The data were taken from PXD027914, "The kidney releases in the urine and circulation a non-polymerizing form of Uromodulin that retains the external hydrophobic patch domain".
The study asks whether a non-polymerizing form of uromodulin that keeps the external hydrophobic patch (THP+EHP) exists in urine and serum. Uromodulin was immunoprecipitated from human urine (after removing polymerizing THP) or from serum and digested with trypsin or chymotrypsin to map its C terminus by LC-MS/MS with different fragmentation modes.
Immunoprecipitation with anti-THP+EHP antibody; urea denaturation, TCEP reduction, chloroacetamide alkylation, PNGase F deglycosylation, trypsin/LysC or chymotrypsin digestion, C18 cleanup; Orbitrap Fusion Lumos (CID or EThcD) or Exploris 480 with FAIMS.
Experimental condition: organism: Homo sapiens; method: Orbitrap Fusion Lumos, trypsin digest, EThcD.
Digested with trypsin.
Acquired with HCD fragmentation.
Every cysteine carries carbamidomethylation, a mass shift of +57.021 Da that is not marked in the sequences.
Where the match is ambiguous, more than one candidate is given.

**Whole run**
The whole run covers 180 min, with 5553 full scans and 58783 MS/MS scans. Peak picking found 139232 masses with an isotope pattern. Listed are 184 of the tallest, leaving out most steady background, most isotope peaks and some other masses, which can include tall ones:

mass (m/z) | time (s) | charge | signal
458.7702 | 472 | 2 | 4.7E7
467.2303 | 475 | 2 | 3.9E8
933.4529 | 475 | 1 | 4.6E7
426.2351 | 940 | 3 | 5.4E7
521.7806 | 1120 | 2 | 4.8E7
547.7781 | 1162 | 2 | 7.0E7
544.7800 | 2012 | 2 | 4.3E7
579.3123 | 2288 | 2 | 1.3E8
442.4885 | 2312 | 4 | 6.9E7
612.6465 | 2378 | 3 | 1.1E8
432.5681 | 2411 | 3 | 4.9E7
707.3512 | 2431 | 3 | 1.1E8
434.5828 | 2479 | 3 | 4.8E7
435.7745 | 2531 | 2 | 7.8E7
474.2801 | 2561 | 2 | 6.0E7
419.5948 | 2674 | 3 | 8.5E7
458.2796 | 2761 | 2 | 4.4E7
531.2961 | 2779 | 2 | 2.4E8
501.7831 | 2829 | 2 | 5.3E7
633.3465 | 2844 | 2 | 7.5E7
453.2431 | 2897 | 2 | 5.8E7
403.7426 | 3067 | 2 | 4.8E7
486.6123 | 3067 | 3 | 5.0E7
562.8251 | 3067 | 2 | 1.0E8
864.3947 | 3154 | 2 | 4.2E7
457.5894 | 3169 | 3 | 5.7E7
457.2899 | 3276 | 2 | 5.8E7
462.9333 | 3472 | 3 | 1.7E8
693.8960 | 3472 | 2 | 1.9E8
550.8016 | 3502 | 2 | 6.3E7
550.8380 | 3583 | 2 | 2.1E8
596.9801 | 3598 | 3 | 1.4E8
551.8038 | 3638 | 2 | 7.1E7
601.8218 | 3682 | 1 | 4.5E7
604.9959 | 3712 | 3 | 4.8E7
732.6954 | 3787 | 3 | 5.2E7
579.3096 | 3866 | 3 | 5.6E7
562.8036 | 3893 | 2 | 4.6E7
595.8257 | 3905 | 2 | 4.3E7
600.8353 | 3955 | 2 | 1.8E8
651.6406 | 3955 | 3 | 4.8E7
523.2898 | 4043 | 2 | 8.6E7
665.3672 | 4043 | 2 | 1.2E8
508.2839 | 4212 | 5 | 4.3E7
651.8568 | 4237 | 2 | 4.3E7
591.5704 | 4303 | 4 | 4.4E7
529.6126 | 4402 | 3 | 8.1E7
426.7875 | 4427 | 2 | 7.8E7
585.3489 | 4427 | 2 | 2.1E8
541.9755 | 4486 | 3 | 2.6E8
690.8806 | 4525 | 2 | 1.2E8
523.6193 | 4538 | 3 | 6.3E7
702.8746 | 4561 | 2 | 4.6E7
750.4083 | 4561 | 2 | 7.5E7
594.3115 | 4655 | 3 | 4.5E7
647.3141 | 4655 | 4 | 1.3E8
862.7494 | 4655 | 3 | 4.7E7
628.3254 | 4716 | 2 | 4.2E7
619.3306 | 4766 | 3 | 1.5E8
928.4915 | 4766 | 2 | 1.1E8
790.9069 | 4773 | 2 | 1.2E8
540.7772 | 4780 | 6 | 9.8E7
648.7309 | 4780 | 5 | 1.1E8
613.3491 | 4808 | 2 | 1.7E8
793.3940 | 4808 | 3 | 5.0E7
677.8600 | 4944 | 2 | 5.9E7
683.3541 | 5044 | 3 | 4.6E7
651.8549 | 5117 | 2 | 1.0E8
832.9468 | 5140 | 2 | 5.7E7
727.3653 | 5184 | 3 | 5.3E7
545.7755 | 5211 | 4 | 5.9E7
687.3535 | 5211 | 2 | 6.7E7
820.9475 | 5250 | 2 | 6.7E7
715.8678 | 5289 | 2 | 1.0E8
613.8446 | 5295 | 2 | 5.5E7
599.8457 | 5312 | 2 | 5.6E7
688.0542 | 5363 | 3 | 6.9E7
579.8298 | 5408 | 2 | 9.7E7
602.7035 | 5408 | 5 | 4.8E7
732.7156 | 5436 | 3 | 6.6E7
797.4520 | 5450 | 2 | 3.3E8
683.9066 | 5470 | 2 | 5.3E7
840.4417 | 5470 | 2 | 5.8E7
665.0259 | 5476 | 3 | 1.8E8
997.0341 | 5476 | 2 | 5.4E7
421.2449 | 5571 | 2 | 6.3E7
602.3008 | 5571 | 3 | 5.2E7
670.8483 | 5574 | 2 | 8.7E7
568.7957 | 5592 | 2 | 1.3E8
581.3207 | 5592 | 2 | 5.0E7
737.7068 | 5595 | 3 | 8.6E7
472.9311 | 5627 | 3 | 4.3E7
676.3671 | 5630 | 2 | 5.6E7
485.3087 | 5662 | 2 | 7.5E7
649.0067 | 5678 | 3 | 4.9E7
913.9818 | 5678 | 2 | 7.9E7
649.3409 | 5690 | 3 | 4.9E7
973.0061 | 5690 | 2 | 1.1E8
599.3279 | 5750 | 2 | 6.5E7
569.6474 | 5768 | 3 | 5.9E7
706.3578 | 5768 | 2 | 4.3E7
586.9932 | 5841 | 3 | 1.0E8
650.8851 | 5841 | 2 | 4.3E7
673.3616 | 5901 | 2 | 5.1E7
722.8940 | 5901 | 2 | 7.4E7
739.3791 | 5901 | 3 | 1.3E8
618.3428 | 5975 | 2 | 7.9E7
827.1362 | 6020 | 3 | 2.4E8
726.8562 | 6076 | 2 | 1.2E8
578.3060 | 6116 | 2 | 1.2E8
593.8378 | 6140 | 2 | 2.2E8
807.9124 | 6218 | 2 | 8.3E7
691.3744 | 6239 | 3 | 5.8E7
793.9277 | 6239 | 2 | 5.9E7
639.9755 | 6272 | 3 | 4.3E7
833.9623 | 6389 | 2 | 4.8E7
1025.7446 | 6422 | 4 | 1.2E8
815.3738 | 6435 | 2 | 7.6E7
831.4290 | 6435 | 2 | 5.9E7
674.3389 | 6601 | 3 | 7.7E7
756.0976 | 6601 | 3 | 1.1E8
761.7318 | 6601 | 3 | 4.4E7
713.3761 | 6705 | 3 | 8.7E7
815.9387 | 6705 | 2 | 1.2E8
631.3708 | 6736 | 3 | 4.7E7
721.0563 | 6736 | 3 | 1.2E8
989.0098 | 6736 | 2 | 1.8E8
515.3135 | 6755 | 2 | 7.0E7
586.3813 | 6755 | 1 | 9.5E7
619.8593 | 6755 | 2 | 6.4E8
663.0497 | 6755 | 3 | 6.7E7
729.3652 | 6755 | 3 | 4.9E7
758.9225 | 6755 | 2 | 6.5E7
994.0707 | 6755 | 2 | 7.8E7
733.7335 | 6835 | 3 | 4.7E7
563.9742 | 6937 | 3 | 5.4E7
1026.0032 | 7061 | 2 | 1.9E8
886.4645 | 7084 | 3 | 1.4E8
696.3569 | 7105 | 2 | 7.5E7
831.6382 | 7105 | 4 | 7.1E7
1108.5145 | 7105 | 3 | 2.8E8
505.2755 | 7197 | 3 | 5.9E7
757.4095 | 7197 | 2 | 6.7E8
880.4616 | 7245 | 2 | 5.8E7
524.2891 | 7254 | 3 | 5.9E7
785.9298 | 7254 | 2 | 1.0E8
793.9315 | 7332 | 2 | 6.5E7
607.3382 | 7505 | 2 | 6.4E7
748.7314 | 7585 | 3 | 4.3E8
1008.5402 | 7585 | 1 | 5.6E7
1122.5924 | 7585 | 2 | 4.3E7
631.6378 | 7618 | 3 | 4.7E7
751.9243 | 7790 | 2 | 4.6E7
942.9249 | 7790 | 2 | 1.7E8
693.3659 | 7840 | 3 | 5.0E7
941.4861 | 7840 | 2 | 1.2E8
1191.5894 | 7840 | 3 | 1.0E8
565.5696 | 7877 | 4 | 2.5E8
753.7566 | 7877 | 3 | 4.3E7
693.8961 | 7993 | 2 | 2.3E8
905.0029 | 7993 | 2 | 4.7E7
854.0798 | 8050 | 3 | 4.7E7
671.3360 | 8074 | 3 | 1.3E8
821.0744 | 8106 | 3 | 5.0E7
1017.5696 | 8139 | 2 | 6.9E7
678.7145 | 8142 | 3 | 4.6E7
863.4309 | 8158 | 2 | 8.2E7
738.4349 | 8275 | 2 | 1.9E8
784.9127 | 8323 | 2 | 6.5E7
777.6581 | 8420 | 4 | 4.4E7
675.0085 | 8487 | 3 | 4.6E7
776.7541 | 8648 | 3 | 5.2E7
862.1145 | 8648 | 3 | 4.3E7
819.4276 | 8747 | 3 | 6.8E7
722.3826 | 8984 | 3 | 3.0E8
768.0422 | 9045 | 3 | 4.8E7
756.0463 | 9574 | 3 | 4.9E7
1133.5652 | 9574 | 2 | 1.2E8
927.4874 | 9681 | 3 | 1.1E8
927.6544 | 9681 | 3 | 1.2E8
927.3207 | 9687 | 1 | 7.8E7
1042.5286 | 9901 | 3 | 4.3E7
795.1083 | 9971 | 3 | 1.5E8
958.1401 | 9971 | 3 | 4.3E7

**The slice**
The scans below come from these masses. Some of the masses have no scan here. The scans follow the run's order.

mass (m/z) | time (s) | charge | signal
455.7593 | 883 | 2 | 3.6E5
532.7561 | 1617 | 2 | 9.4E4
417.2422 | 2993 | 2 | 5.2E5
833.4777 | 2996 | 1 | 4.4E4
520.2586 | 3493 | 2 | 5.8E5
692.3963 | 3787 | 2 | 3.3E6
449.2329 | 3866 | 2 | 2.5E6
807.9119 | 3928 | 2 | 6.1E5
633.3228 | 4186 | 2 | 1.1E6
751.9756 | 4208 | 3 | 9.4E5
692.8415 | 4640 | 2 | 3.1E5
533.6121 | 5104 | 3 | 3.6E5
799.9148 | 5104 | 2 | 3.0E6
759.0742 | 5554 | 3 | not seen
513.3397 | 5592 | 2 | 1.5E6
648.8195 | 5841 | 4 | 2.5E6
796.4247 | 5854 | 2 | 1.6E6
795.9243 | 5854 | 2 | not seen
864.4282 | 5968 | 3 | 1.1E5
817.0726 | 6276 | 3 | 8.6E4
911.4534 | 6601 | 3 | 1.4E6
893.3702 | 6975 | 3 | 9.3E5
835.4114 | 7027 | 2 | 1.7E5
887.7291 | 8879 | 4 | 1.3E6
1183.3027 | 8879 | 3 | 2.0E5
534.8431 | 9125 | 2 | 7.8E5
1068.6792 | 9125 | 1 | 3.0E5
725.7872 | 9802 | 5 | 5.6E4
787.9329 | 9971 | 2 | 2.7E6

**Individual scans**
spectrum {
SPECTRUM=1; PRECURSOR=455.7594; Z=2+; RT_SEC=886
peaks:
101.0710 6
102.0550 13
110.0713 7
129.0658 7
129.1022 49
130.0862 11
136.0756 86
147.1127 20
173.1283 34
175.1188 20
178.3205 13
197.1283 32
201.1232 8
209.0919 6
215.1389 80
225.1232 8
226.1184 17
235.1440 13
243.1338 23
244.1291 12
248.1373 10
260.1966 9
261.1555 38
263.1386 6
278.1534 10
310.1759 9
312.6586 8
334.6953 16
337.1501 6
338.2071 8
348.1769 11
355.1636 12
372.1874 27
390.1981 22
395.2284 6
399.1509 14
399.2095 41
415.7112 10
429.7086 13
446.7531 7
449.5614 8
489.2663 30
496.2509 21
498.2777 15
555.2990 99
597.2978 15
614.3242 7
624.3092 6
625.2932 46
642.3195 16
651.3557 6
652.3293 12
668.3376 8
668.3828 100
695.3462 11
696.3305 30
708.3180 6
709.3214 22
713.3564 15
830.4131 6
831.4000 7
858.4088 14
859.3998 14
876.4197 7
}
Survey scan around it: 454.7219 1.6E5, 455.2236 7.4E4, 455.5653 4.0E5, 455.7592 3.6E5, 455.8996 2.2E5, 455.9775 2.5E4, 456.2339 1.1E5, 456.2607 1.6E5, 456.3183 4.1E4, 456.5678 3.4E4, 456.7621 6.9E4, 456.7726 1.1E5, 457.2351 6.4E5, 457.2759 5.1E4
ID: EILGVSHR
Assignment confidence: confident, 99%
Other candidates: none
What each peak is:
a1+	102.06
immonium H	110.07
y1+	175.12
a2+	215.14
b2-H2O+	225.12
int GVS-H2O	226.12
b2+	243.13
int GVS	244.13
y5++	278.15
y6++	334.70
b3-H2O+	338.21
b4-H2O+	395.23
y3+	399.21
prec-H2O++	446.75
y4+	498.28
y5+	555.30
y6-NH3+	651.36
y6+	668.38
Another precursor seems to contribute: QIRDEAYVENK, 3+, precursor 455.57. Ions: y1+ 147.11, y2+ 261.16, y3+ 390.20, y4+ 489.27, b5+ 642.32, y5+ 652.33, b6+ 713.36, b7+ 876.42

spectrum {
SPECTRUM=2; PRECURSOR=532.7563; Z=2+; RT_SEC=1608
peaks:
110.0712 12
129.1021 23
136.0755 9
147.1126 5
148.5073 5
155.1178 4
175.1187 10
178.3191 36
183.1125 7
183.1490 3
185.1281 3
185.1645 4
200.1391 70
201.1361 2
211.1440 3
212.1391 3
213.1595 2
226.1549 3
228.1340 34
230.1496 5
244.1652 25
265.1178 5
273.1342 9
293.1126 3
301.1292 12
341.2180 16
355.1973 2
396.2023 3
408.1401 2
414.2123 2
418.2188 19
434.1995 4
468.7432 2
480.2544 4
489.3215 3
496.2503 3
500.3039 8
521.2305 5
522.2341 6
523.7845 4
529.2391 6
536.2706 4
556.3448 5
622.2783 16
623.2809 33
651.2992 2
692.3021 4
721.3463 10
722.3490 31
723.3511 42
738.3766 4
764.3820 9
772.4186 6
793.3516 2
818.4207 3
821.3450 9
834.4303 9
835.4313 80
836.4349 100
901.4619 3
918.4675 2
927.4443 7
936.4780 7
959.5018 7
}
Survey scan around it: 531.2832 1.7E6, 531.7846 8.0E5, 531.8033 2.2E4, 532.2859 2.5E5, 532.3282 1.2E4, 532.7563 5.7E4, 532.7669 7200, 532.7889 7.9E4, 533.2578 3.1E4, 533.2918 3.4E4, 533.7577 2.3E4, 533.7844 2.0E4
ID: HYLDYEPK
Assignment confidence: confident, 99%
Other candidates: none
What each peak is:
immonium H	110.07
y1-H2O+	129.10
immonium Y	136.08
y1+	147.11
y2-H2O+	226.15
y2+	244.17
a2+	273.13
b2+	301.13
y3-H2O+	355.20
b3-H2O+	396.20
b3+	414.21
b4+	529.24
y4+	536.27
y5+	651.30
b5+	692.30
y6+	764.38
a6+	793.35
b6+	821.35
y7+	927.44

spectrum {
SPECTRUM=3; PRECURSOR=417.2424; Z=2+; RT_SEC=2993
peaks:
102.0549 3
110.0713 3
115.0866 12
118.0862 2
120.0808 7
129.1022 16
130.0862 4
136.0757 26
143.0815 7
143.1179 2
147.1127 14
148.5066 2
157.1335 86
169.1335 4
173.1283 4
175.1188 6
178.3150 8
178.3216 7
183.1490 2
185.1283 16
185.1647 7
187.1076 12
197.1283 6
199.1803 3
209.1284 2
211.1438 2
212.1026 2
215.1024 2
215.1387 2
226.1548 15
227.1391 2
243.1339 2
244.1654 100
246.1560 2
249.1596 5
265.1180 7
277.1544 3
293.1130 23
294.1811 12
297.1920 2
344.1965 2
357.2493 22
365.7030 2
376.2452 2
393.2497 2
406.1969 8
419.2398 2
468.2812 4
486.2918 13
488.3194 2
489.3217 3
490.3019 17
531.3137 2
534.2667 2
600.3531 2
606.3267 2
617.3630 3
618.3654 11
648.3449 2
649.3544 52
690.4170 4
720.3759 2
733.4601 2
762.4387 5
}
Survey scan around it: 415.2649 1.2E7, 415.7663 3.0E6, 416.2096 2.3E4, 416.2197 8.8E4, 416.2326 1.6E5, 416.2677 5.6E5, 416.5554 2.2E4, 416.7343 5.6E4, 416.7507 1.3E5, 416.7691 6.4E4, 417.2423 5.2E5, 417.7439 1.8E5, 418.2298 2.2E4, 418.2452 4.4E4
ID: ALYELPK
Assignment confidence: confident, 99%
Other candidates: none
What each peak is:
immonium E	102.05
y1-H2O+	129.10
y1-NH3+	130.09
immonium Y	136.08
y1+	147.11
a2+	157.13
int LP-CO	183.15
b2+	185.13
int LP	211.14
int EL-CO	215.14
y2-H2O+	226.15
y2-NH3+	227.14
int EL	243.13
y2+	244.17
int LY-CO	249.16
int YE-CO	265.12
int LY	277.15
int YE	293.11
y3+	357.25
int LYE	406.20
y4-H2O+	468.28
y4+	486.29
y5+	649.35
y6+	762.44

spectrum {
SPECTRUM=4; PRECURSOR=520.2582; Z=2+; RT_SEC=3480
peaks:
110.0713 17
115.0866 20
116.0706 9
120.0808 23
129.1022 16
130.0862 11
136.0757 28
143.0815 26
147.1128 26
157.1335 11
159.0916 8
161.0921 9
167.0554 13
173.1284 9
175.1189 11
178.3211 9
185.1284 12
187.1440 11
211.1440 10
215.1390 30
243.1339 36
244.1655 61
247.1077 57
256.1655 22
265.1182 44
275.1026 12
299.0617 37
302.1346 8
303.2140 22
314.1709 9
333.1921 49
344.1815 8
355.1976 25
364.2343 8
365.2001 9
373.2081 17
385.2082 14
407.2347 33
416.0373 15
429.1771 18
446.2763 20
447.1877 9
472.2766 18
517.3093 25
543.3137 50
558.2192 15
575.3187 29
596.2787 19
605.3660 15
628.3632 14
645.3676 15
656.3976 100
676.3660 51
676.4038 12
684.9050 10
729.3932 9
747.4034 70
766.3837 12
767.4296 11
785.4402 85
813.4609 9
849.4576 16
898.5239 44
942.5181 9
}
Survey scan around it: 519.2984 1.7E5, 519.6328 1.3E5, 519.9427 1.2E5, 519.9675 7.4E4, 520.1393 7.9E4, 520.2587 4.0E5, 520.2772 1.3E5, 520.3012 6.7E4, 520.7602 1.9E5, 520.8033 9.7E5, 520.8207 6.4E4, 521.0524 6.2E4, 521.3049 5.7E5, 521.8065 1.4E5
ID: EYATEIWK
Assignment confidence: confident, 99%
Other candidates: none
What each peak is:
y1-H2O+	129.10
y1-NH3+	130.09
immonium Y	136.08
y1+	147.11
immonium W	159.09
a2+	265.12
b2-H2O+	275.10
int ATE	302.13
y2+	333.19
int TEI	344.18
y6-H2O++	365.20
y3+	446.28
b4-H2O+	447.19
y4+	575.32
y5+	676.37
y6-H2O+	729.39
y6+	747.40
Another precursor seems to contribute: AALELAVEPK, 2+, precursor 520.80. Ions: b2+ 143.08, y2+ 244.17, b3+ 256.17, y3+ 373.21, b4+ 385.21, y4+ 472.28, y5+ 543.31, y6+ 656.40, y7+ 785.44, y8+ 898.52

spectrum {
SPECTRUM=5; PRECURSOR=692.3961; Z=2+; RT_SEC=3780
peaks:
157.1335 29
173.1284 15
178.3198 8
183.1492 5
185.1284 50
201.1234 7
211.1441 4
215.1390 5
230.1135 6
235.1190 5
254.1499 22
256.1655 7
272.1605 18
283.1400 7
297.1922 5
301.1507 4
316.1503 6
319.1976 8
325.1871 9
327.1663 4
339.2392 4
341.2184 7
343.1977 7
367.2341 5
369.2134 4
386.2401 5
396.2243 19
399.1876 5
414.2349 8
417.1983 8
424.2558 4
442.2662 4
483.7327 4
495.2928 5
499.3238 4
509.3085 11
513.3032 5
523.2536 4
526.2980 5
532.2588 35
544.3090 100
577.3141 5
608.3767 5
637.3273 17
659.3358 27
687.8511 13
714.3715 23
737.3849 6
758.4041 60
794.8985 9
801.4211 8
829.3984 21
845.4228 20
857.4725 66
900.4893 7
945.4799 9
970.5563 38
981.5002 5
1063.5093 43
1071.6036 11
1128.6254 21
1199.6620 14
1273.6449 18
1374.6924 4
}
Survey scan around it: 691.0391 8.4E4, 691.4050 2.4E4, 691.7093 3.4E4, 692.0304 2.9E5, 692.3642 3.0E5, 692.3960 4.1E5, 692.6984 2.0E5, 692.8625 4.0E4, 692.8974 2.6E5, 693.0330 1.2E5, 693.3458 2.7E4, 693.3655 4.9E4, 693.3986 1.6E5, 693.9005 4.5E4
ID: LAAGTLVVDPQTAK
Assignment confidence: confident, 99%
Other candidates: none
What each peak is:
a2+	157.13
b2+	185.13
y2-NH3+	201.12
int TL	215.14
int QT	230.11
int GTL-H2O	254.15
b3+	256.17
int GTL	272.16
int QTA-H2O	283.14
int QTA	301.15
y3+	319.20
int PQT	327.17
int AGTL	343.20
a5+	386.24
b5-H2O+	396.22
b5+	414.23
b6-H2O+	509.31
y5-H2O+	526.30
y5+	544.31
b7-H2O+	608.38
y6+	659.34
y7+	758.40
y8+	857.47
y9+	970.56
y10+	1071.60
y11+	1128.63
y12+	1199.66

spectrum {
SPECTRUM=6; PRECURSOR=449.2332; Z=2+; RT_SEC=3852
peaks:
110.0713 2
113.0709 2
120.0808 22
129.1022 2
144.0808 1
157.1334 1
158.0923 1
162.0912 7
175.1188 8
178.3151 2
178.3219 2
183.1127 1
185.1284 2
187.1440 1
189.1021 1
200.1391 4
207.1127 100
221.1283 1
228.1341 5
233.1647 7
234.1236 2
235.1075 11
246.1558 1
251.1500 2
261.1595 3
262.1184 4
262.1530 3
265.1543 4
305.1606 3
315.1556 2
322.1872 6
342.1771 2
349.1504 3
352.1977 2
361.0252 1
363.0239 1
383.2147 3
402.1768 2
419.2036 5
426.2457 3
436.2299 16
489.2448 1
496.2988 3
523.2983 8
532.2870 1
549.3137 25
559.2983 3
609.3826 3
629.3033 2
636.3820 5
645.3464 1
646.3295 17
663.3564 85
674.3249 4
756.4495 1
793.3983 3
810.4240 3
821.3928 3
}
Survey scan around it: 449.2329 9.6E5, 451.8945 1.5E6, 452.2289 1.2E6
ID: SFNLNFR
Assignment confidence: confident, 99%
Other candidates: none
What each peak is:
immonium F	120.08
y1-NH3+	158.09
y1+	175.12
int NL-CO	200.14
a2+	207.11
int NL	228.13
int FN-CO	234.12
b2+	235.11
int FN	262.12
y2-NH3+	305.16
y2+	322.19
int NLN	342.18
b3+	349.15
y3-NH3+	419.20
y3+	436.23
int FNLN	489.24
y4-NH3+	532.29
y4+	549.31
y5-NH3+	646.33
y5+	663.36
y6-NH3+	793.40
y6+	810.42
Another precursor seems to contribute: TLHLTEGGQTFLIHAR, 4+, precursor 449.25. Ions: y2+ 246.16, b3+ 352.20, y3+ 383.21, y4+ 496.30, y5+ 609.38, y6+ 756.45

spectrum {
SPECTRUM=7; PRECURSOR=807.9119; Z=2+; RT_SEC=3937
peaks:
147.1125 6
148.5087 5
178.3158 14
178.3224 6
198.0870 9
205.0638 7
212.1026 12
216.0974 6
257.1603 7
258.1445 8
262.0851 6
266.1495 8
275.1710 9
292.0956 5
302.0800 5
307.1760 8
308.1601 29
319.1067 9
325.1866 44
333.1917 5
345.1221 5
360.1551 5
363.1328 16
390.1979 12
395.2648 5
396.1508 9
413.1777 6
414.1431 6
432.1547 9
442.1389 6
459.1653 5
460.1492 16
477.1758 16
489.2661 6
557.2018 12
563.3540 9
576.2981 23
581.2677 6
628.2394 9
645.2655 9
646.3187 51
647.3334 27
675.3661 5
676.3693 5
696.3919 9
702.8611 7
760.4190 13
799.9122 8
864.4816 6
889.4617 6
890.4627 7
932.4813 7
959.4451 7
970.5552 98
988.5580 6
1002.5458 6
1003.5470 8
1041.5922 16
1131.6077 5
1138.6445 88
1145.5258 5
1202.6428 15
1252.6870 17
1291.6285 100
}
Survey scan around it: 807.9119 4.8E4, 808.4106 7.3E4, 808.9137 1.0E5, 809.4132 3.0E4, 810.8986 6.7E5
ID: ASGM[Oxidation]NPAPLLASVDQK
Assignment confidence: confident, 99%
Other candidates: none
What each peak is:
y1+	147.11
b3-H2O+	198.09
int GM[Oxidation]	205.06
int NP	212.10
b3+	216.10
y2-H2O+	257.16
y2-NH3+	258.14
int M[Oxidation]N	262.09
int PAP	266.15
y2+	275.17
int SGM[Oxidation]	292.10
int GM[Oxidation]N	319.11
b4-H2O+	345.12
b4+	363.13
y3+	390.20
int APLL	395.26
b5-CH4SO+	413.18
b5-H2O+	459.17
b5-NH3+	460.15
b5+	477.18
y4+	489.27
b6-NH3+	557.20
int PAPLLA	563.35
y5+	576.30
b7-CH4SO+	581.27
b7-NH3+	628.24
b7+	645.27
y6+	647.33
y7+	760.42
y9+	970.56
y10+	1041.59
y11+	1138.64
y12+	1252.69

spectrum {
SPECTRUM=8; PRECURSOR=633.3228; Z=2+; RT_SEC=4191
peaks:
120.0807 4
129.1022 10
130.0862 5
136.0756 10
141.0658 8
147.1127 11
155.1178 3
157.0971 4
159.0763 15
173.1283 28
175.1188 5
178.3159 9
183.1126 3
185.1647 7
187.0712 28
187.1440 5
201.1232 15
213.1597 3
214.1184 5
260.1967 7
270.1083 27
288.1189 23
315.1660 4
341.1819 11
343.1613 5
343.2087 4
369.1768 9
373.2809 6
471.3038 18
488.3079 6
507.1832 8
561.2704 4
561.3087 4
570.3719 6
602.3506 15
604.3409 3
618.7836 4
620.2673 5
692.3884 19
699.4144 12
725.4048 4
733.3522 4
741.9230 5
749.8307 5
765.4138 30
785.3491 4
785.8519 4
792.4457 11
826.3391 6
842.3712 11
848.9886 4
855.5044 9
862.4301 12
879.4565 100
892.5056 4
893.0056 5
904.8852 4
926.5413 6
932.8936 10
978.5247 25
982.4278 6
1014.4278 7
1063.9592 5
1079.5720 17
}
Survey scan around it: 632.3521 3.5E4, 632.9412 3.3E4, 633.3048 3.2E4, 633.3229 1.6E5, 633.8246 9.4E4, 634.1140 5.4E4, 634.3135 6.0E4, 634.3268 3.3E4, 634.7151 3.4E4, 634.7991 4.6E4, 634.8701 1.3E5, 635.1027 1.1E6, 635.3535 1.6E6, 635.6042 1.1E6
ID: GETVNYNDLLK
Assignment confidence: confident, 99%
Other candidates: none
What each peak is:
y1-H2O+	129.10
y1-NH3+	130.09
immonium Y	136.08
y1+	147.11
a2+	159.08
int TV-CO	173.13
int TV-H2O	183.11
b2+	187.07
int TV	201.12
int VN	214.12
y2+	260.20
b3-H2O+	270.11
b3+	288.12
int TVN	315.17
int NDL	343.16
b4-H2O+	369.18
y3+	373.28
y4+	488.31
int NYND	507.18
y5+	602.35
y6+	765.41
y7-NH3+	862.43
y7+	879.46
y8+	978.52
y9+	1079.57

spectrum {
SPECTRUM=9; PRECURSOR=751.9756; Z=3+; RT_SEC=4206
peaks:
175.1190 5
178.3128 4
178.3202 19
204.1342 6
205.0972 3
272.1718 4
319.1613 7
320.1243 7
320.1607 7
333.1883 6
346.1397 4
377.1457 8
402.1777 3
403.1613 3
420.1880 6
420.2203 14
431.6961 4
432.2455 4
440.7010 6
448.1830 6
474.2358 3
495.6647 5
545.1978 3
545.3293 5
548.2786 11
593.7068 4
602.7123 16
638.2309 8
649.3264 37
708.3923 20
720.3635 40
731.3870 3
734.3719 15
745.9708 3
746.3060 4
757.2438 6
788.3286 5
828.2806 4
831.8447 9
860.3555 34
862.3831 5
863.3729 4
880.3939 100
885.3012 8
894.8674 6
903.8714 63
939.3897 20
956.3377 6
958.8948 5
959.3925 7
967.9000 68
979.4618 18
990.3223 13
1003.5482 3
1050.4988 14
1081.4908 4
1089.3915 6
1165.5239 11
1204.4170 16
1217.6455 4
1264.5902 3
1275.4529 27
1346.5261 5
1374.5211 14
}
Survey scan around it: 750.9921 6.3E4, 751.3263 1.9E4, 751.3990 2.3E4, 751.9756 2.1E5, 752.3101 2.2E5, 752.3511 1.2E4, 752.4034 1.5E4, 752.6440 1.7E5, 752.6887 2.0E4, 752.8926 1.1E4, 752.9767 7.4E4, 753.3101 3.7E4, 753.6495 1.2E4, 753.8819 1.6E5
ID: DGFGASGSCEVDAVCATQSGTR with a sodium ion in place of a proton (+21.982 Da); the site is not settled
Assignment confidence: probable, 90%
Other candidates: none
What each peak is:
y1+	175.12
int GF	205.10
b3+	320.12
y3+	333.19
b4+	377.15
int AVCA	402.18
a5+	420.19
y4+	420.22
y8-H2O++	431.70
y8++	440.70
b5+	448.18
y5+	548.28
y6+	649.33
y7+	720.36
prec-H2O+++	745.97
prec-NH3+++	746.31
y14++	788.33
y15++	831.84
y16++	860.36
y8-H2O+	862.38
y8-NH3+	863.37
y8+	880.39
y17-H2O++	894.87
y17++	903.87
y18++	939.39
y19-H2O++	958.89
y19-NH3++	959.39
y19++	967.90
y9+	979.46
b10+	990.32
y10+	1050.50
b11+	1089.39
y11+	1165.52
b12+	1204.42
y12+	1264.59
b13+	1275.45
a14+	1346.53
b14+	1374.52

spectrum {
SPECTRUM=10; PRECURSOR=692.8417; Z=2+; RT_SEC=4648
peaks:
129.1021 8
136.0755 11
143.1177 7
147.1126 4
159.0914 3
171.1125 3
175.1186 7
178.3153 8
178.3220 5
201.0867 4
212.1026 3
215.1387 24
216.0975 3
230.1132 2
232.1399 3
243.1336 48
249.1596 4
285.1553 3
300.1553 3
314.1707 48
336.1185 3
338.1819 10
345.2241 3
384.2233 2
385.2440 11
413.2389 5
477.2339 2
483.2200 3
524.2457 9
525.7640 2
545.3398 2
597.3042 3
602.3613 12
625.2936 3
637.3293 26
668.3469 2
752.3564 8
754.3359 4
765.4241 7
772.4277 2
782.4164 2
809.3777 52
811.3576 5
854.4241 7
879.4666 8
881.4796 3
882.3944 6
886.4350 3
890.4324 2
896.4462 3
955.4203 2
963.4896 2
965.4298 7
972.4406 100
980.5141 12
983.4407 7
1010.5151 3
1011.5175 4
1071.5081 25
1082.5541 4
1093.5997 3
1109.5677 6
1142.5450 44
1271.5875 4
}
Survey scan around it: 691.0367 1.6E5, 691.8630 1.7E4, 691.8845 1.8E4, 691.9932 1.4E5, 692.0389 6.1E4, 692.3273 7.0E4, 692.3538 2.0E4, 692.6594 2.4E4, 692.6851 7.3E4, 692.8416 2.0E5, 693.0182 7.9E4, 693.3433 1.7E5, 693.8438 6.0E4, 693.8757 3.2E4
ID: LEAVYGDLGEYR
Assignment confidence: confident, 99%
Other candidates: none
What each peak is:
immonium Y	136.08
int AV-CO	143.12
int AV	171.11
y1+	175.12
int EA	201.09
a2+	215.14
b2+	243.13
int EAV	300.16
b3+	314.17
int YGD	336.12
y2+	338.18
a4+	385.24
b4+	413.24
y4+	524.25
y5+	637.33
y6+	752.36
y7+	809.38
y8-NH3+	955.42
y8+	972.44
y9+	1071.51
y10+	1142.55
y11+	1271.59
Another precursor seems to contribute: HGITTDEGATLTNYGTVIGR, 3+, precursor 692.68. Ions: y2+ 232.14, y3+ 345.22, y5+ 545.34, y6+ 602.36, b6+ 625.29, b7+ 754.34, y7+ 765.42, b8+ 811.36, y8+ 879.47, b9+ 882.39, y9+ 980.51, b10+ 983.44, y10+ 1093.60

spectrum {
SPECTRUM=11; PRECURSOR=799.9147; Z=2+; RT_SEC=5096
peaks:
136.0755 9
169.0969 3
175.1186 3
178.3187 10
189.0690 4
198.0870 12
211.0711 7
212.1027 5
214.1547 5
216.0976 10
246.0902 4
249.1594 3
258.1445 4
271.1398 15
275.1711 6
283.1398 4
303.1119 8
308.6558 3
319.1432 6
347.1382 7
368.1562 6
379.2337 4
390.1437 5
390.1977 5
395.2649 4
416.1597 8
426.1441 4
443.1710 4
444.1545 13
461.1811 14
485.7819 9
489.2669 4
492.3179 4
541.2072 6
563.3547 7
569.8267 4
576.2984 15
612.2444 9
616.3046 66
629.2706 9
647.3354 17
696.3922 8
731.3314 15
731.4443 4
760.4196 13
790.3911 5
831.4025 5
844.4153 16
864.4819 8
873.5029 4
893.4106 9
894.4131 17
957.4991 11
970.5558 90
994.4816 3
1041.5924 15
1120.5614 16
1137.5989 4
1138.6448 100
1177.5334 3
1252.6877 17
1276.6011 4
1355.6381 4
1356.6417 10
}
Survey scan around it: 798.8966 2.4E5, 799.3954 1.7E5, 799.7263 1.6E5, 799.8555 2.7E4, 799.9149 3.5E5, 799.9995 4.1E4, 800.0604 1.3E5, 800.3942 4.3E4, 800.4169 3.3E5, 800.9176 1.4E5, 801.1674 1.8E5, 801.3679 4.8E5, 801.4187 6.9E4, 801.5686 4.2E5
Against scan 7, this peptide measures about 15.99 Da lighter. The peaks in common include that scan's y4+, y5+, y6+, y7+, y9+, y10+, y11+ and y12+. Moved by the same mass: scan 7's b4+ to 347.14, b5+ to 461.18, b7+ to 629.27.
ID: ASGMNPAPLLASVDQK
Assignment confidence: confident, 99%
Other candidates: none
What each peak is:
int PA	169.10
int GM	189.07
b3-H2O+	198.09
int NP	212.10
b3+	216.10
int MN	246.09
y2-NH3+	258.14
y2+	275.17
int NPA	283.14
int GMN	303.11
a4+	319.14
b4+	347.14
int PAPL	379.23
int SGMN	390.14
y3+	390.20
int APLL	395.26
b5-H2O+	443.17
b5-NH3+	444.15
b5+	461.18
y9++	485.78
y4+	489.27
int PAPLL	492.32
b6-NH3+	541.21
int PAPLLA	563.35
y11++	569.83
y5+	576.30
b7-NH3+	612.24
b7+	629.27
y6+	647.34
y7+	760.42
y8+	873.50
y9+	970.56
y10+	1041.59
y11+	1138.64
y12+	1252.69

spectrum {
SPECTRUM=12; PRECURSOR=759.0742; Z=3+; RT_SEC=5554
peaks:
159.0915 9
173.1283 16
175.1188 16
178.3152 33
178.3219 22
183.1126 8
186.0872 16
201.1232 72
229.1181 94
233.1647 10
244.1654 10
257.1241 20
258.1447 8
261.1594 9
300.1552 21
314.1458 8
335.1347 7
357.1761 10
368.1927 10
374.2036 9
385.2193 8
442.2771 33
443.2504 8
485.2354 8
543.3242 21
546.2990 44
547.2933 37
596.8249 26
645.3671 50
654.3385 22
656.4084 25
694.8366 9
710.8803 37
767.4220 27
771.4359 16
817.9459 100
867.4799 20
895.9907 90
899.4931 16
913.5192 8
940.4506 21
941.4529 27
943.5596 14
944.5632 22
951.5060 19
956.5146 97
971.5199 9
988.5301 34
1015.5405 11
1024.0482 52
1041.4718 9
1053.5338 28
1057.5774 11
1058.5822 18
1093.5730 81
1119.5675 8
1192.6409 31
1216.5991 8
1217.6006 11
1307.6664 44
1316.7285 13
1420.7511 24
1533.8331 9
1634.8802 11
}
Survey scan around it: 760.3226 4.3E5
ID: VEAGQGVTLLDAHGQDITPVVR
Assignment confidence: confident, 99%
Other candidates: none
What each peak is:
y1+	175.12
int GQ	186.09
a2+	201.12
b2+	229.12
int AGQ	257.12
int GVT	258.14
b3+	300.16
int AGQG	314.15
b4+	357.18
int TLLD	443.25
b5+	485.24
y11++	596.82
y12++	654.34
y13++	710.88
y14++	767.42
y15++	817.95
y16++	867.48
y17++	895.99
b10-NH3+	951.51
y19++	988.53
y20-NH3++	1015.54
y20++	1024.05
y11+	1192.64
y12+	1307.67
y13+	1420.75
y14+	1533.83
y15+	1634.88
Another precursor seems to contribute: LFVEHGQEIYNGQIVGLNSR, 3+, precursor 758.40. Ions: b2+ 261.16, y5+ 546.30, y6+ 645.37, b8+ 940.45, b9+ 1053.53, y10+ 1057.58, b10+ 1216.60

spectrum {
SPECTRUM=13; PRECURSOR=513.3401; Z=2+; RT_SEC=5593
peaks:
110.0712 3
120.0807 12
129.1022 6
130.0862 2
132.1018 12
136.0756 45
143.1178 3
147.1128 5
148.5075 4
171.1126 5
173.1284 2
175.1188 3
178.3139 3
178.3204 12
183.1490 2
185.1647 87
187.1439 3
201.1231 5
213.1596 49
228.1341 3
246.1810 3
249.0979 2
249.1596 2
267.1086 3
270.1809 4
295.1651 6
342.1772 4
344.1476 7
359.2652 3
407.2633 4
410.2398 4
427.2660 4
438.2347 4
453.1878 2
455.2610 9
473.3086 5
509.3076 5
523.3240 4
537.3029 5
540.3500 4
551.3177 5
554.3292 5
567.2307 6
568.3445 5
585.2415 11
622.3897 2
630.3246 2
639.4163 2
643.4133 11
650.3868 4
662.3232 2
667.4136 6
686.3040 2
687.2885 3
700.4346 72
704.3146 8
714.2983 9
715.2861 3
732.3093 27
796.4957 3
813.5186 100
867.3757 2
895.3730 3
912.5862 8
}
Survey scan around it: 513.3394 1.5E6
ID: LVIGGLNLVK
Assignment confidence: confident, 99%
Other candidates: none
What each peak is:
y1-H2O+	129.10
y1-NH3+	130.09
int IG-CO	143.12
y1+	147.11
int IG	171.11
a2+	185.16
b2+	213.16
int LN	228.13
y2+	246.18
int VIG	270.18
int GGLN	342.18
y3+	359.27
y8++	407.26
y4+	473.31
a7+	639.42
y6+	643.41
b7-NH3+	650.39
b7+	667.41
y7+	700.43
y8-NH3+	796.50
y8+	813.52
y9+	912.59

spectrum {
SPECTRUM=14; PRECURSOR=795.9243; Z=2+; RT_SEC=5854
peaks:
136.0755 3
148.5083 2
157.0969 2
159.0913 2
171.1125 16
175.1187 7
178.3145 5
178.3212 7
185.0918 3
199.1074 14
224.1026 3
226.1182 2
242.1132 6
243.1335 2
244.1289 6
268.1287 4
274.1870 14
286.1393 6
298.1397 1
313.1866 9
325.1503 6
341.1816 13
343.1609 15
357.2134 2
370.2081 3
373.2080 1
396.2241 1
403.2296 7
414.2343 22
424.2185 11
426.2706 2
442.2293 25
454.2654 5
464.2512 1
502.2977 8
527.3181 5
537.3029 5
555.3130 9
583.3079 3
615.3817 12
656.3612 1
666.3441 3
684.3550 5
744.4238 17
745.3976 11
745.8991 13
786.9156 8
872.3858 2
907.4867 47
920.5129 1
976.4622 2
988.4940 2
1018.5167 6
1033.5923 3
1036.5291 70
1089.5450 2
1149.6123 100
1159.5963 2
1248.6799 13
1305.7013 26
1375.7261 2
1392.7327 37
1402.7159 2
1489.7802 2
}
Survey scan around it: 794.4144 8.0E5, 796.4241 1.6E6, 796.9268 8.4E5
ID: TPSGVIEYEIVEVR
Assignment confidence: confident, 99%
Other candidates: none
What each peak is:
immonium Y	136.08
int GV	157.10
a2+	171.11
y1+	175.12
int PS	185.09
b2+	199.11
int PSG-H2O	224.10
int SGV-H2O	226.12
int PSG	242.11
int IE	243.13
int SGV	244.13
b3-H2O+	268.13
y2+	274.19
b3+	286.14
b4-H2O+	325.15
int PSGV	341.18
b4+	343.16
int SGVI	357.21
y3+	403.23
a5+	414.23
b5-H2O+	424.22
b5+	442.23
int PSGVI	454.27
y4+	502.30
a6+	527.32
b6-H2O+	537.30
b6+	555.31
int PSGVIE	583.31
y5+	615.38
a7+	656.36
b7-H2O+	666.34
b7+	684.36
y6+	744.42
y13++	745.40
y13++ iso1	745.90
prec-H2O++	786.92
y7+	907.49
b9+	976.46
y8-H2O+	1018.52
y8+	1036.53
b10+	1089.55
y9+	1149.61
y10+	1248.68
y11+	1305.70
y12+	1392.73
y13+	1489.78

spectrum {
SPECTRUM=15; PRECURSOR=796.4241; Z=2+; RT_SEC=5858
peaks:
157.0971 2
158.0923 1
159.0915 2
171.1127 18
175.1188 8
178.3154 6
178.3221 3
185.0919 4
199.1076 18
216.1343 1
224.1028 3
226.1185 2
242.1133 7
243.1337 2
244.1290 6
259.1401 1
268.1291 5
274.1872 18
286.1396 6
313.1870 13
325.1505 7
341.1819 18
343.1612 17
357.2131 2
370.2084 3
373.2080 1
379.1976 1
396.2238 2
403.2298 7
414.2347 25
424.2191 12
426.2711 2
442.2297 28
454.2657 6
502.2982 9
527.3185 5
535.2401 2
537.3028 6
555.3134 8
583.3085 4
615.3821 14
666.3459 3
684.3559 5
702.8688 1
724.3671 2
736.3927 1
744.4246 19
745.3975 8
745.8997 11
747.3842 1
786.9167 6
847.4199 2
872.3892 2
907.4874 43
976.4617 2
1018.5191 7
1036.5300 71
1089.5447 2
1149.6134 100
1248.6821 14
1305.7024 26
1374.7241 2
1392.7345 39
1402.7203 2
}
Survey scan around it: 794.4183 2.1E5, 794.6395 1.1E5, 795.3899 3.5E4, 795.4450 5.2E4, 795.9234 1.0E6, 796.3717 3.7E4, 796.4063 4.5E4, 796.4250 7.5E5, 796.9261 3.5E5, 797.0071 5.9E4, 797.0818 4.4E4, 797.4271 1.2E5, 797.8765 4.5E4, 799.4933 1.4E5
ID: TPSGVIEYEIVEVR picked at isotope +1
Assignment confidence: confident, 99%
Other candidates: none
What each peak is:
int GV	157.10
y1-NH3+	158.09
a2+	171.11
y1+	175.12
int PS	185.09
b2+	199.11
int PSG-H2O	224.10
int SGV-H2O	226.12
int PSG	242.11
int IE	243.13
int SGV	244.13
b3-H2O+	268.13
y2+	274.19
b3+	286.14
b4-H2O+	325.15
int PSGV	341.18
b4+	343.16
int SGVI	357.21
y3+	403.23
a5+	414.23
b5-H2O+	424.22
b5+	442.23
int PSGVI	454.27
y4+	502.30
a6+	527.32
int IEYE	535.24
b6-H2O+	537.30
b6+	555.31
int PSGVIE	583.31
y5+	615.38
b7-H2O+	666.35
b7+	684.36
y13-H2O++	736.39
y6+	744.42
y13++	745.40
y13++ iso1	745.90
prec-H2O++	786.92
b8+	847.42
y7+	907.49
b9+	976.46
y8-H2O+	1018.52
y8+	1036.53
b10+	1089.54
y9+	1149.61
y10+	1248.68
y11+	1305.70
y12-H2O+	1374.72
y12+	1392.73

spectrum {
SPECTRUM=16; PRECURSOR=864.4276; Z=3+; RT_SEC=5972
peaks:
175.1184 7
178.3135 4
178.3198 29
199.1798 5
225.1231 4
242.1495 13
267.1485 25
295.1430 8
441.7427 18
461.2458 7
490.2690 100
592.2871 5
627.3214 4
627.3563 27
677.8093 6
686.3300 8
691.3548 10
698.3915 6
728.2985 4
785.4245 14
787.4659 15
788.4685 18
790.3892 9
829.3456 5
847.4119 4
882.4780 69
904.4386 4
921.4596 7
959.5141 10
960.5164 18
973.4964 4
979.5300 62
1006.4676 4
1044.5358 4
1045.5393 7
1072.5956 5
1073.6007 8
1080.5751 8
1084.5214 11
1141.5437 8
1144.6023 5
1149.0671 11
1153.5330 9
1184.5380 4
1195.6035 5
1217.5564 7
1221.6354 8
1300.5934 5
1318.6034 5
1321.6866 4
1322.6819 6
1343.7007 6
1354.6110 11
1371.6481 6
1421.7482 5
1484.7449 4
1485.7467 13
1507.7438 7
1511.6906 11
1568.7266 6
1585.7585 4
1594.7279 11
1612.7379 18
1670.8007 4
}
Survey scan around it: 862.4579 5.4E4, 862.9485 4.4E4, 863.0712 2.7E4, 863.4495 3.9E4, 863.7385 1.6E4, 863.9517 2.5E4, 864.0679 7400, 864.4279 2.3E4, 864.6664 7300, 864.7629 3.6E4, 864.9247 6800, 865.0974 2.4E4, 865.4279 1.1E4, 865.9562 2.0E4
ID: FFGGYLVHYGPSADTPPSAPQVQR
Assignment confidence: confident, 99%
Other candidates: none
What each peak is:
y1+	175.12
a2+	267.15
b2+	295.14
y8++	441.74
y9++	490.27
y5+	627.36
y6+	698.39
y7+	785.42
y8+	882.48
y17++	904.44
b8+	921.46
y9+	979.53
y10+	1080.58
b9+	1084.52
b10+	1141.54
y22++	1149.07
y11+	1195.60
y15+	1507.74
b14+	1511.69
b15-H2O+	1594.73
b15+	1612.74
y16+	1670.80

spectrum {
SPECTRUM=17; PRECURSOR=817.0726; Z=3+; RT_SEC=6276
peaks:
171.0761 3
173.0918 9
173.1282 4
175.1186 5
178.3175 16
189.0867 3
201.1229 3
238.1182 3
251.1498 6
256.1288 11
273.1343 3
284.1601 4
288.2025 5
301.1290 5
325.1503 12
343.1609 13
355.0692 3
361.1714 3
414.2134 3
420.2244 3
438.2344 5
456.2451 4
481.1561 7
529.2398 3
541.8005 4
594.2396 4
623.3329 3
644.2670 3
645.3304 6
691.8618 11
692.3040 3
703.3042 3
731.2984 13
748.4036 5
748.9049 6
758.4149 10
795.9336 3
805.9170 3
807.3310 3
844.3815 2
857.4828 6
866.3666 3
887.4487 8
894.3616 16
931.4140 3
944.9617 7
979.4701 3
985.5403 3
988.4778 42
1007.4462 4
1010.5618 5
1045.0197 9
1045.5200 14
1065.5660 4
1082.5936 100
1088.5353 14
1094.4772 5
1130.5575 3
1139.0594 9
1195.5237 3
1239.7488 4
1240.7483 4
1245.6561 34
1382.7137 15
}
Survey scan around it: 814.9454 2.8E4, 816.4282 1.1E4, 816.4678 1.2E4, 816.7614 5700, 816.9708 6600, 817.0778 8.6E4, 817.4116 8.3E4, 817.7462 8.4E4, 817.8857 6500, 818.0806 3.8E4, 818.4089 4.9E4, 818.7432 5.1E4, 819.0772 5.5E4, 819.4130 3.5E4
ID: ATTSISDYDIHYPQVLNNELR
Assignment confidence: confident, 99%
Other candidates: none
What each peak is:
int TS-H2O	171.08
b2+	173.09
int SI-CO	173.13
y1+	175.12
int TS	189.09
int SI	201.12
int IH	251.15
b3-H2O+	256.13
int HY-CO	273.13
y2+	288.20
int HY	301.13
b4-H2O+	343.16
b4+	361.17
int IHY	414.21
b5-H2O+	456.25
int SDYD	481.16
int YDIH	529.24
y9++	541.80
y10++	623.33
y5+	645.33
y11++	691.86
y12++	748.40
y12++ iso1	748.90
y6+	758.41
y13++	805.92
y7+	857.48
y14++	887.45
y15++	944.96
y16-H2O++	979.47
y8+	985.54
y16++	988.48
y17++	1045.02
y17++ iso1	1045.52
y9-NH3+	1065.57
y9+	1082.59
y18++	1088.54
y19++	1139.06
y10+	1245.66
y11+	1382.71

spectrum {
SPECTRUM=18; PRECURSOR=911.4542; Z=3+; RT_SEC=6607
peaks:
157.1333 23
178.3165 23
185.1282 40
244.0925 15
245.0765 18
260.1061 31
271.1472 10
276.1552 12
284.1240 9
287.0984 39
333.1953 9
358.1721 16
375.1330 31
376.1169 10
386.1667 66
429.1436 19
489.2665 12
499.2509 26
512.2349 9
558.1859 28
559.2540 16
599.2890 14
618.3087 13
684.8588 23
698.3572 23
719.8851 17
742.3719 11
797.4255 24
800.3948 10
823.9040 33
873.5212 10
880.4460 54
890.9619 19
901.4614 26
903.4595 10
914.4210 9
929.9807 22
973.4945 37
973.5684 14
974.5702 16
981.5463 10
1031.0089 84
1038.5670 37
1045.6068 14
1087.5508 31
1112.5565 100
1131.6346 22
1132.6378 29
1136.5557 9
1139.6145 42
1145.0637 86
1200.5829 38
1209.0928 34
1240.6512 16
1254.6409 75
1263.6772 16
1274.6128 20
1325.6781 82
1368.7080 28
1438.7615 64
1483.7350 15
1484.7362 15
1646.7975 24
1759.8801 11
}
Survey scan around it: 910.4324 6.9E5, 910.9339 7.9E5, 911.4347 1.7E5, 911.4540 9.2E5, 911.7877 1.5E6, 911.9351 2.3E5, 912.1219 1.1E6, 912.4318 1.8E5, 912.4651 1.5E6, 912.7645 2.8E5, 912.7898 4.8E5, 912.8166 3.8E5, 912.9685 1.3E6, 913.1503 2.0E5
ID: LAMQDIDSVIYDGAKPNPSVENVEK
Assignment confidence: confident, 99%
Other candidates: none
What each peak is:
a2+	157.13
b2+	185.13
int QD	244.09
int MQ	260.11
y2+	276.16
int MQD	375.13
y4+	489.27
y9-H2O++	499.25
b5+	559.25
y5+	618.31
y13++	684.86
y14++	742.37
y15++	823.90
y16++	880.45
y8+	901.46
y17++	929.98
y18++	973.49
y19++	1031.01
y20++	1087.55
y10+	1112.56
y21-NH3++	1136.56
y21++	1145.06
y22-NH3++	1200.58
y22++	1209.09
y11+	1240.65
y23++	1274.61
y13+	1368.71
y14+	1483.74
y14+ iso1	1484.74
y15+	1646.80
y16+	1759.88

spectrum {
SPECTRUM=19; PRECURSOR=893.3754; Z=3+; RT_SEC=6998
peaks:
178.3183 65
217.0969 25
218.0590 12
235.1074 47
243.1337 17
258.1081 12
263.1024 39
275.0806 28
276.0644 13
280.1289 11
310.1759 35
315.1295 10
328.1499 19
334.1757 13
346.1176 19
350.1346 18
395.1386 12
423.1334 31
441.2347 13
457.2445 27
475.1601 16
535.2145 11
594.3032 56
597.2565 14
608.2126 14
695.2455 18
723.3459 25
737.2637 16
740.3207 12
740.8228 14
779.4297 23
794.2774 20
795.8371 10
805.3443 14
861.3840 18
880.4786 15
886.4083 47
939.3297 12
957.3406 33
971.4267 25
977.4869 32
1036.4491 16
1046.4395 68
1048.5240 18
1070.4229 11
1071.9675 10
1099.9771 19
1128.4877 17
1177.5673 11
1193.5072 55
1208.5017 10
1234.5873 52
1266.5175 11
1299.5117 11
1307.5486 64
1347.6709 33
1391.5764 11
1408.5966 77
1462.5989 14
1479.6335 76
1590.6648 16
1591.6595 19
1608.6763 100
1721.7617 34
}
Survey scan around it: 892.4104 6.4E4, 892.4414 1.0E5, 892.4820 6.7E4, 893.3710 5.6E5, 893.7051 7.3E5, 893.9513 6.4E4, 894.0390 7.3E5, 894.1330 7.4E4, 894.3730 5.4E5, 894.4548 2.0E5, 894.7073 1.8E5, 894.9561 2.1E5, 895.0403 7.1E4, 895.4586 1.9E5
ID: FDCGGAEGYIEATNFCYEHFYK
Assignment confidence: confident, 99%
Other candidates: none
What each peak is:
int CG	218.06
a2+	235.11
int IE	243.13
int GAE	258.11
b2+	263.10
int CGG	275.08
int DC	276.06
y2+	310.18
int GGAE	315.13
int GYI	334.18
int CGGA	346.12
int EGY	350.13
a3+	395.14
b3+	423.13
y3+	457.24
y4+	594.30
y8++	597.26
b6+	608.21
y5+	723.35
y11++	740.32
y11++ iso1	740.82
b8+	794.28
y12-H2O++	795.84
y13++	861.38
y6+	886.41
b9-H2O+	939.33
b9+	957.34
y15++	971.43
y7+	1046.44
b10+	1070.42
y18++	1099.98
y19++	1128.49
y8+	1193.51
y20++	1208.50
y9+	1307.55
y10-NH3+	1391.58
y10+	1408.60
y11-NH3+	1462.60
y11+	1479.63
y12-H2O+	1590.66
y12-NH3+	1591.66
y12+	1608.68
y13+	1721.76

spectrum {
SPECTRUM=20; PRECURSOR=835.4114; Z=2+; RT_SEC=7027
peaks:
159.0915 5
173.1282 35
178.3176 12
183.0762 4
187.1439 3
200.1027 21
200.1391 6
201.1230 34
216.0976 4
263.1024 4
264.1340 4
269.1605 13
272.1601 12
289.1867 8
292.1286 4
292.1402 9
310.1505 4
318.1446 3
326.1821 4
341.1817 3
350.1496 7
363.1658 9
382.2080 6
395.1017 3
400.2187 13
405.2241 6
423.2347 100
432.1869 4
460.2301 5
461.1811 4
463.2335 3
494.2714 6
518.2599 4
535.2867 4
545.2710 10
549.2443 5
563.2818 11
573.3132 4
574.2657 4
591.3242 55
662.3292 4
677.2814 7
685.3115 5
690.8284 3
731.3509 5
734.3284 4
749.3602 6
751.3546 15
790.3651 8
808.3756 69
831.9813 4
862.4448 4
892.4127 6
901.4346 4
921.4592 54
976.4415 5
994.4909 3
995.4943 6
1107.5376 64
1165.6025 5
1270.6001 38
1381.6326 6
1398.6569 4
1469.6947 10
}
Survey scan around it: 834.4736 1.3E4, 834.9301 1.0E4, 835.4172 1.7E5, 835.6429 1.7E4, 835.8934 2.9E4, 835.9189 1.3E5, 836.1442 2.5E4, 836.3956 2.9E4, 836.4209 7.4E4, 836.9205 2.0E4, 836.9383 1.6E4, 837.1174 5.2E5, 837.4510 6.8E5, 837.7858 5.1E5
ID: unknown

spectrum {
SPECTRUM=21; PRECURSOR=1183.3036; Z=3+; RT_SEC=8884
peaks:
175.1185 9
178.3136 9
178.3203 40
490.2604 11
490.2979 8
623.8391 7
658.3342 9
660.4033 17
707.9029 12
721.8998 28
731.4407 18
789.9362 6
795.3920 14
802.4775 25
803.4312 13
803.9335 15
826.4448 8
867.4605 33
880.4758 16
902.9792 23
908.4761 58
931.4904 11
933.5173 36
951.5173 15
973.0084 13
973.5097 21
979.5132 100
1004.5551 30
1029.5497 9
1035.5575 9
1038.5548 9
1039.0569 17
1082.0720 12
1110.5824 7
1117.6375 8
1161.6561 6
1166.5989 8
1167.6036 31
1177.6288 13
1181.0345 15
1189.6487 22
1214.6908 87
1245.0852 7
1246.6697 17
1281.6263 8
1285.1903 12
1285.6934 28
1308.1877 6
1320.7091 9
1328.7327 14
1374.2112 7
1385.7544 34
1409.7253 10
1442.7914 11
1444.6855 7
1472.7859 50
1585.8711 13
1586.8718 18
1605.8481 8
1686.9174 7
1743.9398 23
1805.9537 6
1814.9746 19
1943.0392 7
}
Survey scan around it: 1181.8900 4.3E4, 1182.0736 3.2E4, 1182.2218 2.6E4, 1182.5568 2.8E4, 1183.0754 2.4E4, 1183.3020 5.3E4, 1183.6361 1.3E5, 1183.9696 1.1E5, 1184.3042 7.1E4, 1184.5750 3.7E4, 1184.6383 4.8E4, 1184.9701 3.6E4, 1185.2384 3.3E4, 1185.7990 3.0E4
ID: REIMQHIAPLGPVYQAGTLSGNPLAMAAGLTTLR
Assignment confidence: confident, 99%
Other candidates: none
What each peak is:
y1+	175.12
b8++	490.26
y4+	490.30
b11++	623.84
b5+	658.33
y6+	660.40
b13++	721.90
y7+	731.44
b6+	795.39
y8+	802.48
b14++	803.43
b14++ iso1	803.93
b15++	867.46
a7+	880.48
b16++	902.98
b7+	908.48
b17++	931.49
y9+	933.52
a8+	951.52
b18-H2O++	973.01
b18-H2O++ iso1	973.51
b8+	979.51
y10+	1004.56
b19-H2O++	1029.55
b19++	1038.55
b19++ iso1	1039.06
b20++	1082.07
b21++	1110.58
y11+	1117.64
a10+	1161.66
b22++	1167.60
prec-NH3+++	1177.63
b10+	1189.65
y12+	1214.69
b11+	1246.67
y26++	1285.19
y26++ iso1	1285.69
b25++	1308.19
y27++	1320.71
y13+	1328.73
y14+	1385.75
b13+	1442.79
y15+	1472.79
y16+	1585.87
y16+ iso1	1586.87
b14+	1605.85
y17+	1686.92
y18+	1743.94
y19+	1814.97
y20+	1943.04

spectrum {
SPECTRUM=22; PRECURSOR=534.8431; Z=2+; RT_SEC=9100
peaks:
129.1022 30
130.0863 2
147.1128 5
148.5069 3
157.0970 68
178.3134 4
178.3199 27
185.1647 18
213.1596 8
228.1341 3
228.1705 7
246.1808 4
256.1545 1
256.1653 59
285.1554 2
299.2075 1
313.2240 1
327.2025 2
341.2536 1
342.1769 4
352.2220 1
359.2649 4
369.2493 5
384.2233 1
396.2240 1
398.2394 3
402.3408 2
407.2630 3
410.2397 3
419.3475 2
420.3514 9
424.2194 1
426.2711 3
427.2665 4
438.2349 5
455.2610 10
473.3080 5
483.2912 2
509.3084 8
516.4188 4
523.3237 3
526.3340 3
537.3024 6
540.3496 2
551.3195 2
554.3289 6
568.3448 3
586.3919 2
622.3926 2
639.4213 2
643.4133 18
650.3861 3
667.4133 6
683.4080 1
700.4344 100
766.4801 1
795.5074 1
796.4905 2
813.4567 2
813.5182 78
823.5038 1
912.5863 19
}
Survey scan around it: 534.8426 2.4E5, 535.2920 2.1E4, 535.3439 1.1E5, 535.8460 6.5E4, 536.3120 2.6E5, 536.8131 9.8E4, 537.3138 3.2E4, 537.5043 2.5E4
Against scan 13, the neutral mass is about 43.01 Da heavier. The peaks in common include that scan's y2+, y3+, y4+, y6+, y7+, y8+, y8++ and y9+. Shifted by that mass: that scan's b2+ to 256.17.
ID: [Carbamyl]-LVIGGLNLVK
Assignment confidence: probable, 85%
Other candidates: something unlisted - unlikely, 15%
What each peak is:
a1+	129.10
y1-NH3+	130.09
y1+	147.11
b1+	157.10
int VI-CO	185.16
int VI	213.16
int LN	228.13
a2+	228.17
y2+	246.18
b2+	256.17
int GLN	285.16
int NLV	327.20
a3+	341.25
int GGLN	342.18
y3+	359.26
b3+	369.25
int GLNL	398.24
y8++	407.26
b4+	426.27
y4+	473.31
b5+	483.29
prec-NH3++	526.33
y5+	586.39
y6+	643.41
y7-NH3+	683.41
y7+	700.43
a8+	795.51
y8-NH3+	796.49
y8+	813.52
b8+	823.50
y9+	912.59

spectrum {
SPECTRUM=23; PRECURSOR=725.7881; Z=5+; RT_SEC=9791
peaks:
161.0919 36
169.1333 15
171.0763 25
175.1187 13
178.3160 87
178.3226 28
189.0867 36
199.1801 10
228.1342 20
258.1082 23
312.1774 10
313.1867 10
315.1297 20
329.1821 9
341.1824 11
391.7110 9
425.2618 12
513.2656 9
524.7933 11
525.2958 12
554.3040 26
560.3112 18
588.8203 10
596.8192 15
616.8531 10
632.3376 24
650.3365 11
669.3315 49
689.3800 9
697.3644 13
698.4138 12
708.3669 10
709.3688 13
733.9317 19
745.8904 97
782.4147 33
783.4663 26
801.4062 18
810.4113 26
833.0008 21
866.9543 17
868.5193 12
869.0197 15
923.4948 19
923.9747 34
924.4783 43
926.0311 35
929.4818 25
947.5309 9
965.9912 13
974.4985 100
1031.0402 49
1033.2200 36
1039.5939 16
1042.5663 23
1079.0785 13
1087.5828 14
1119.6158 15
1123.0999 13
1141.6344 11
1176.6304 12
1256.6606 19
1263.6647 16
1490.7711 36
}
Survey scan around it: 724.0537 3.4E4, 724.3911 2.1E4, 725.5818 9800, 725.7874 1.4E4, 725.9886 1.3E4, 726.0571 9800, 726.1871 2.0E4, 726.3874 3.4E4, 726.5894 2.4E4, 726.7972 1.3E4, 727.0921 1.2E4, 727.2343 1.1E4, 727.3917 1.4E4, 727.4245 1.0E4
ID: STSGPVLERPGDLAALLTNLEPHDVLFIDEIHR
Assignment confidence: confident, 99%
Other candidates: none
What each peak is:
a2+	161.09
b2-H2O+	171.08
y1+	175.12
b2+	189.09
int NL	228.13
b3-H2O+	258.11
y2+	312.18
b4-H2O+	315.13
int LTN	329.18
int SGPV	341.18
y6++	391.71
y3+	425.26
y4+	554.30
y5+	669.33
y11++	697.36
int PHDVLF	709.37
y12++	745.89
y6+	782.41
y13-H2O++	801.41
y13++	810.41
y14++	866.95
y15++	923.97
y15++ iso1	924.48
y7+	929.48
y16-NH3++	965.99
y16++	974.50
y17++	1031.04
y8+	1042.57
y18-NH3++	1079.08
y18++	1087.58
y19++	1123.10
y9+	1141.63
y10+	1256.66
y22-H2O++	1263.66
y12+	1490.77

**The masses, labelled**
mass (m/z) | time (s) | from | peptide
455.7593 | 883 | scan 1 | EILGVSHR
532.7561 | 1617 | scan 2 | HYLDYEPK
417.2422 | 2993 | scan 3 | ALYELPK
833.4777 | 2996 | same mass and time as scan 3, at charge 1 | ALYELPK
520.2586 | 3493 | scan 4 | EYATEIWK
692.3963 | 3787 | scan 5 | LAAGTLVVDPQTAK
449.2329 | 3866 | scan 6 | SFNLNFR
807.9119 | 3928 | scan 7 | ASGM[Oxidation]NPAPLLASVDQK
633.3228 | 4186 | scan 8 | GETVNYNDLLK
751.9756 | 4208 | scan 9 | DGFGASGSCEVDAVCATQSGTR, carrying a sodium ion in place of a proton (+21.982 Da) at an undetermined site
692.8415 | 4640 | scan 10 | LEAVYGDLGEYR
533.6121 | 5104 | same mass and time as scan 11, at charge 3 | ASGMNPAPLLASVDQK
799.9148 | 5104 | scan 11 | ASGMNPAPLLASVDQK
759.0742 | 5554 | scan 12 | VEAGQGVTLLDAHGQDITPVVR
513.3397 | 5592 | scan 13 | LVIGGLNLVK
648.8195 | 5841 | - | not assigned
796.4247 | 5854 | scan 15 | TPSGVIEYEIVEVR picked at isotope +1
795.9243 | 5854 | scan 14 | TPSGVIEYEIVEVR
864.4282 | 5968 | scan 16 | FFGGYLVHYGPSADTPPSAPQVQR
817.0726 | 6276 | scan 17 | ATTSISDYDIHYPQVLNNELR
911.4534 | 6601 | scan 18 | LAMQDIDSVIYDGAKPNPSVENVEK
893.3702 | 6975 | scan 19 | FDCGGAEGYIEATNFCYEHFYK
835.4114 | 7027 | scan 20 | not assigned
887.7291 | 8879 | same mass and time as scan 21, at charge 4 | REIMQHIAPLGPVYQAGTLSGNPLAMAAGLTTLR
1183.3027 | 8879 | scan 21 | REIMQHIAPLGPVYQAGTLSGNPLAMAAGLTTLR
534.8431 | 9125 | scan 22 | [Carbamyl]-LVIGGLNLVK
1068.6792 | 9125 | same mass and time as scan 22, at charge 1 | [Carbamyl]-LVIGGLNLVK
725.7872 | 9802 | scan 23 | STSGPVLERPGDLAALLTNLEPHDVLFIDEIHR
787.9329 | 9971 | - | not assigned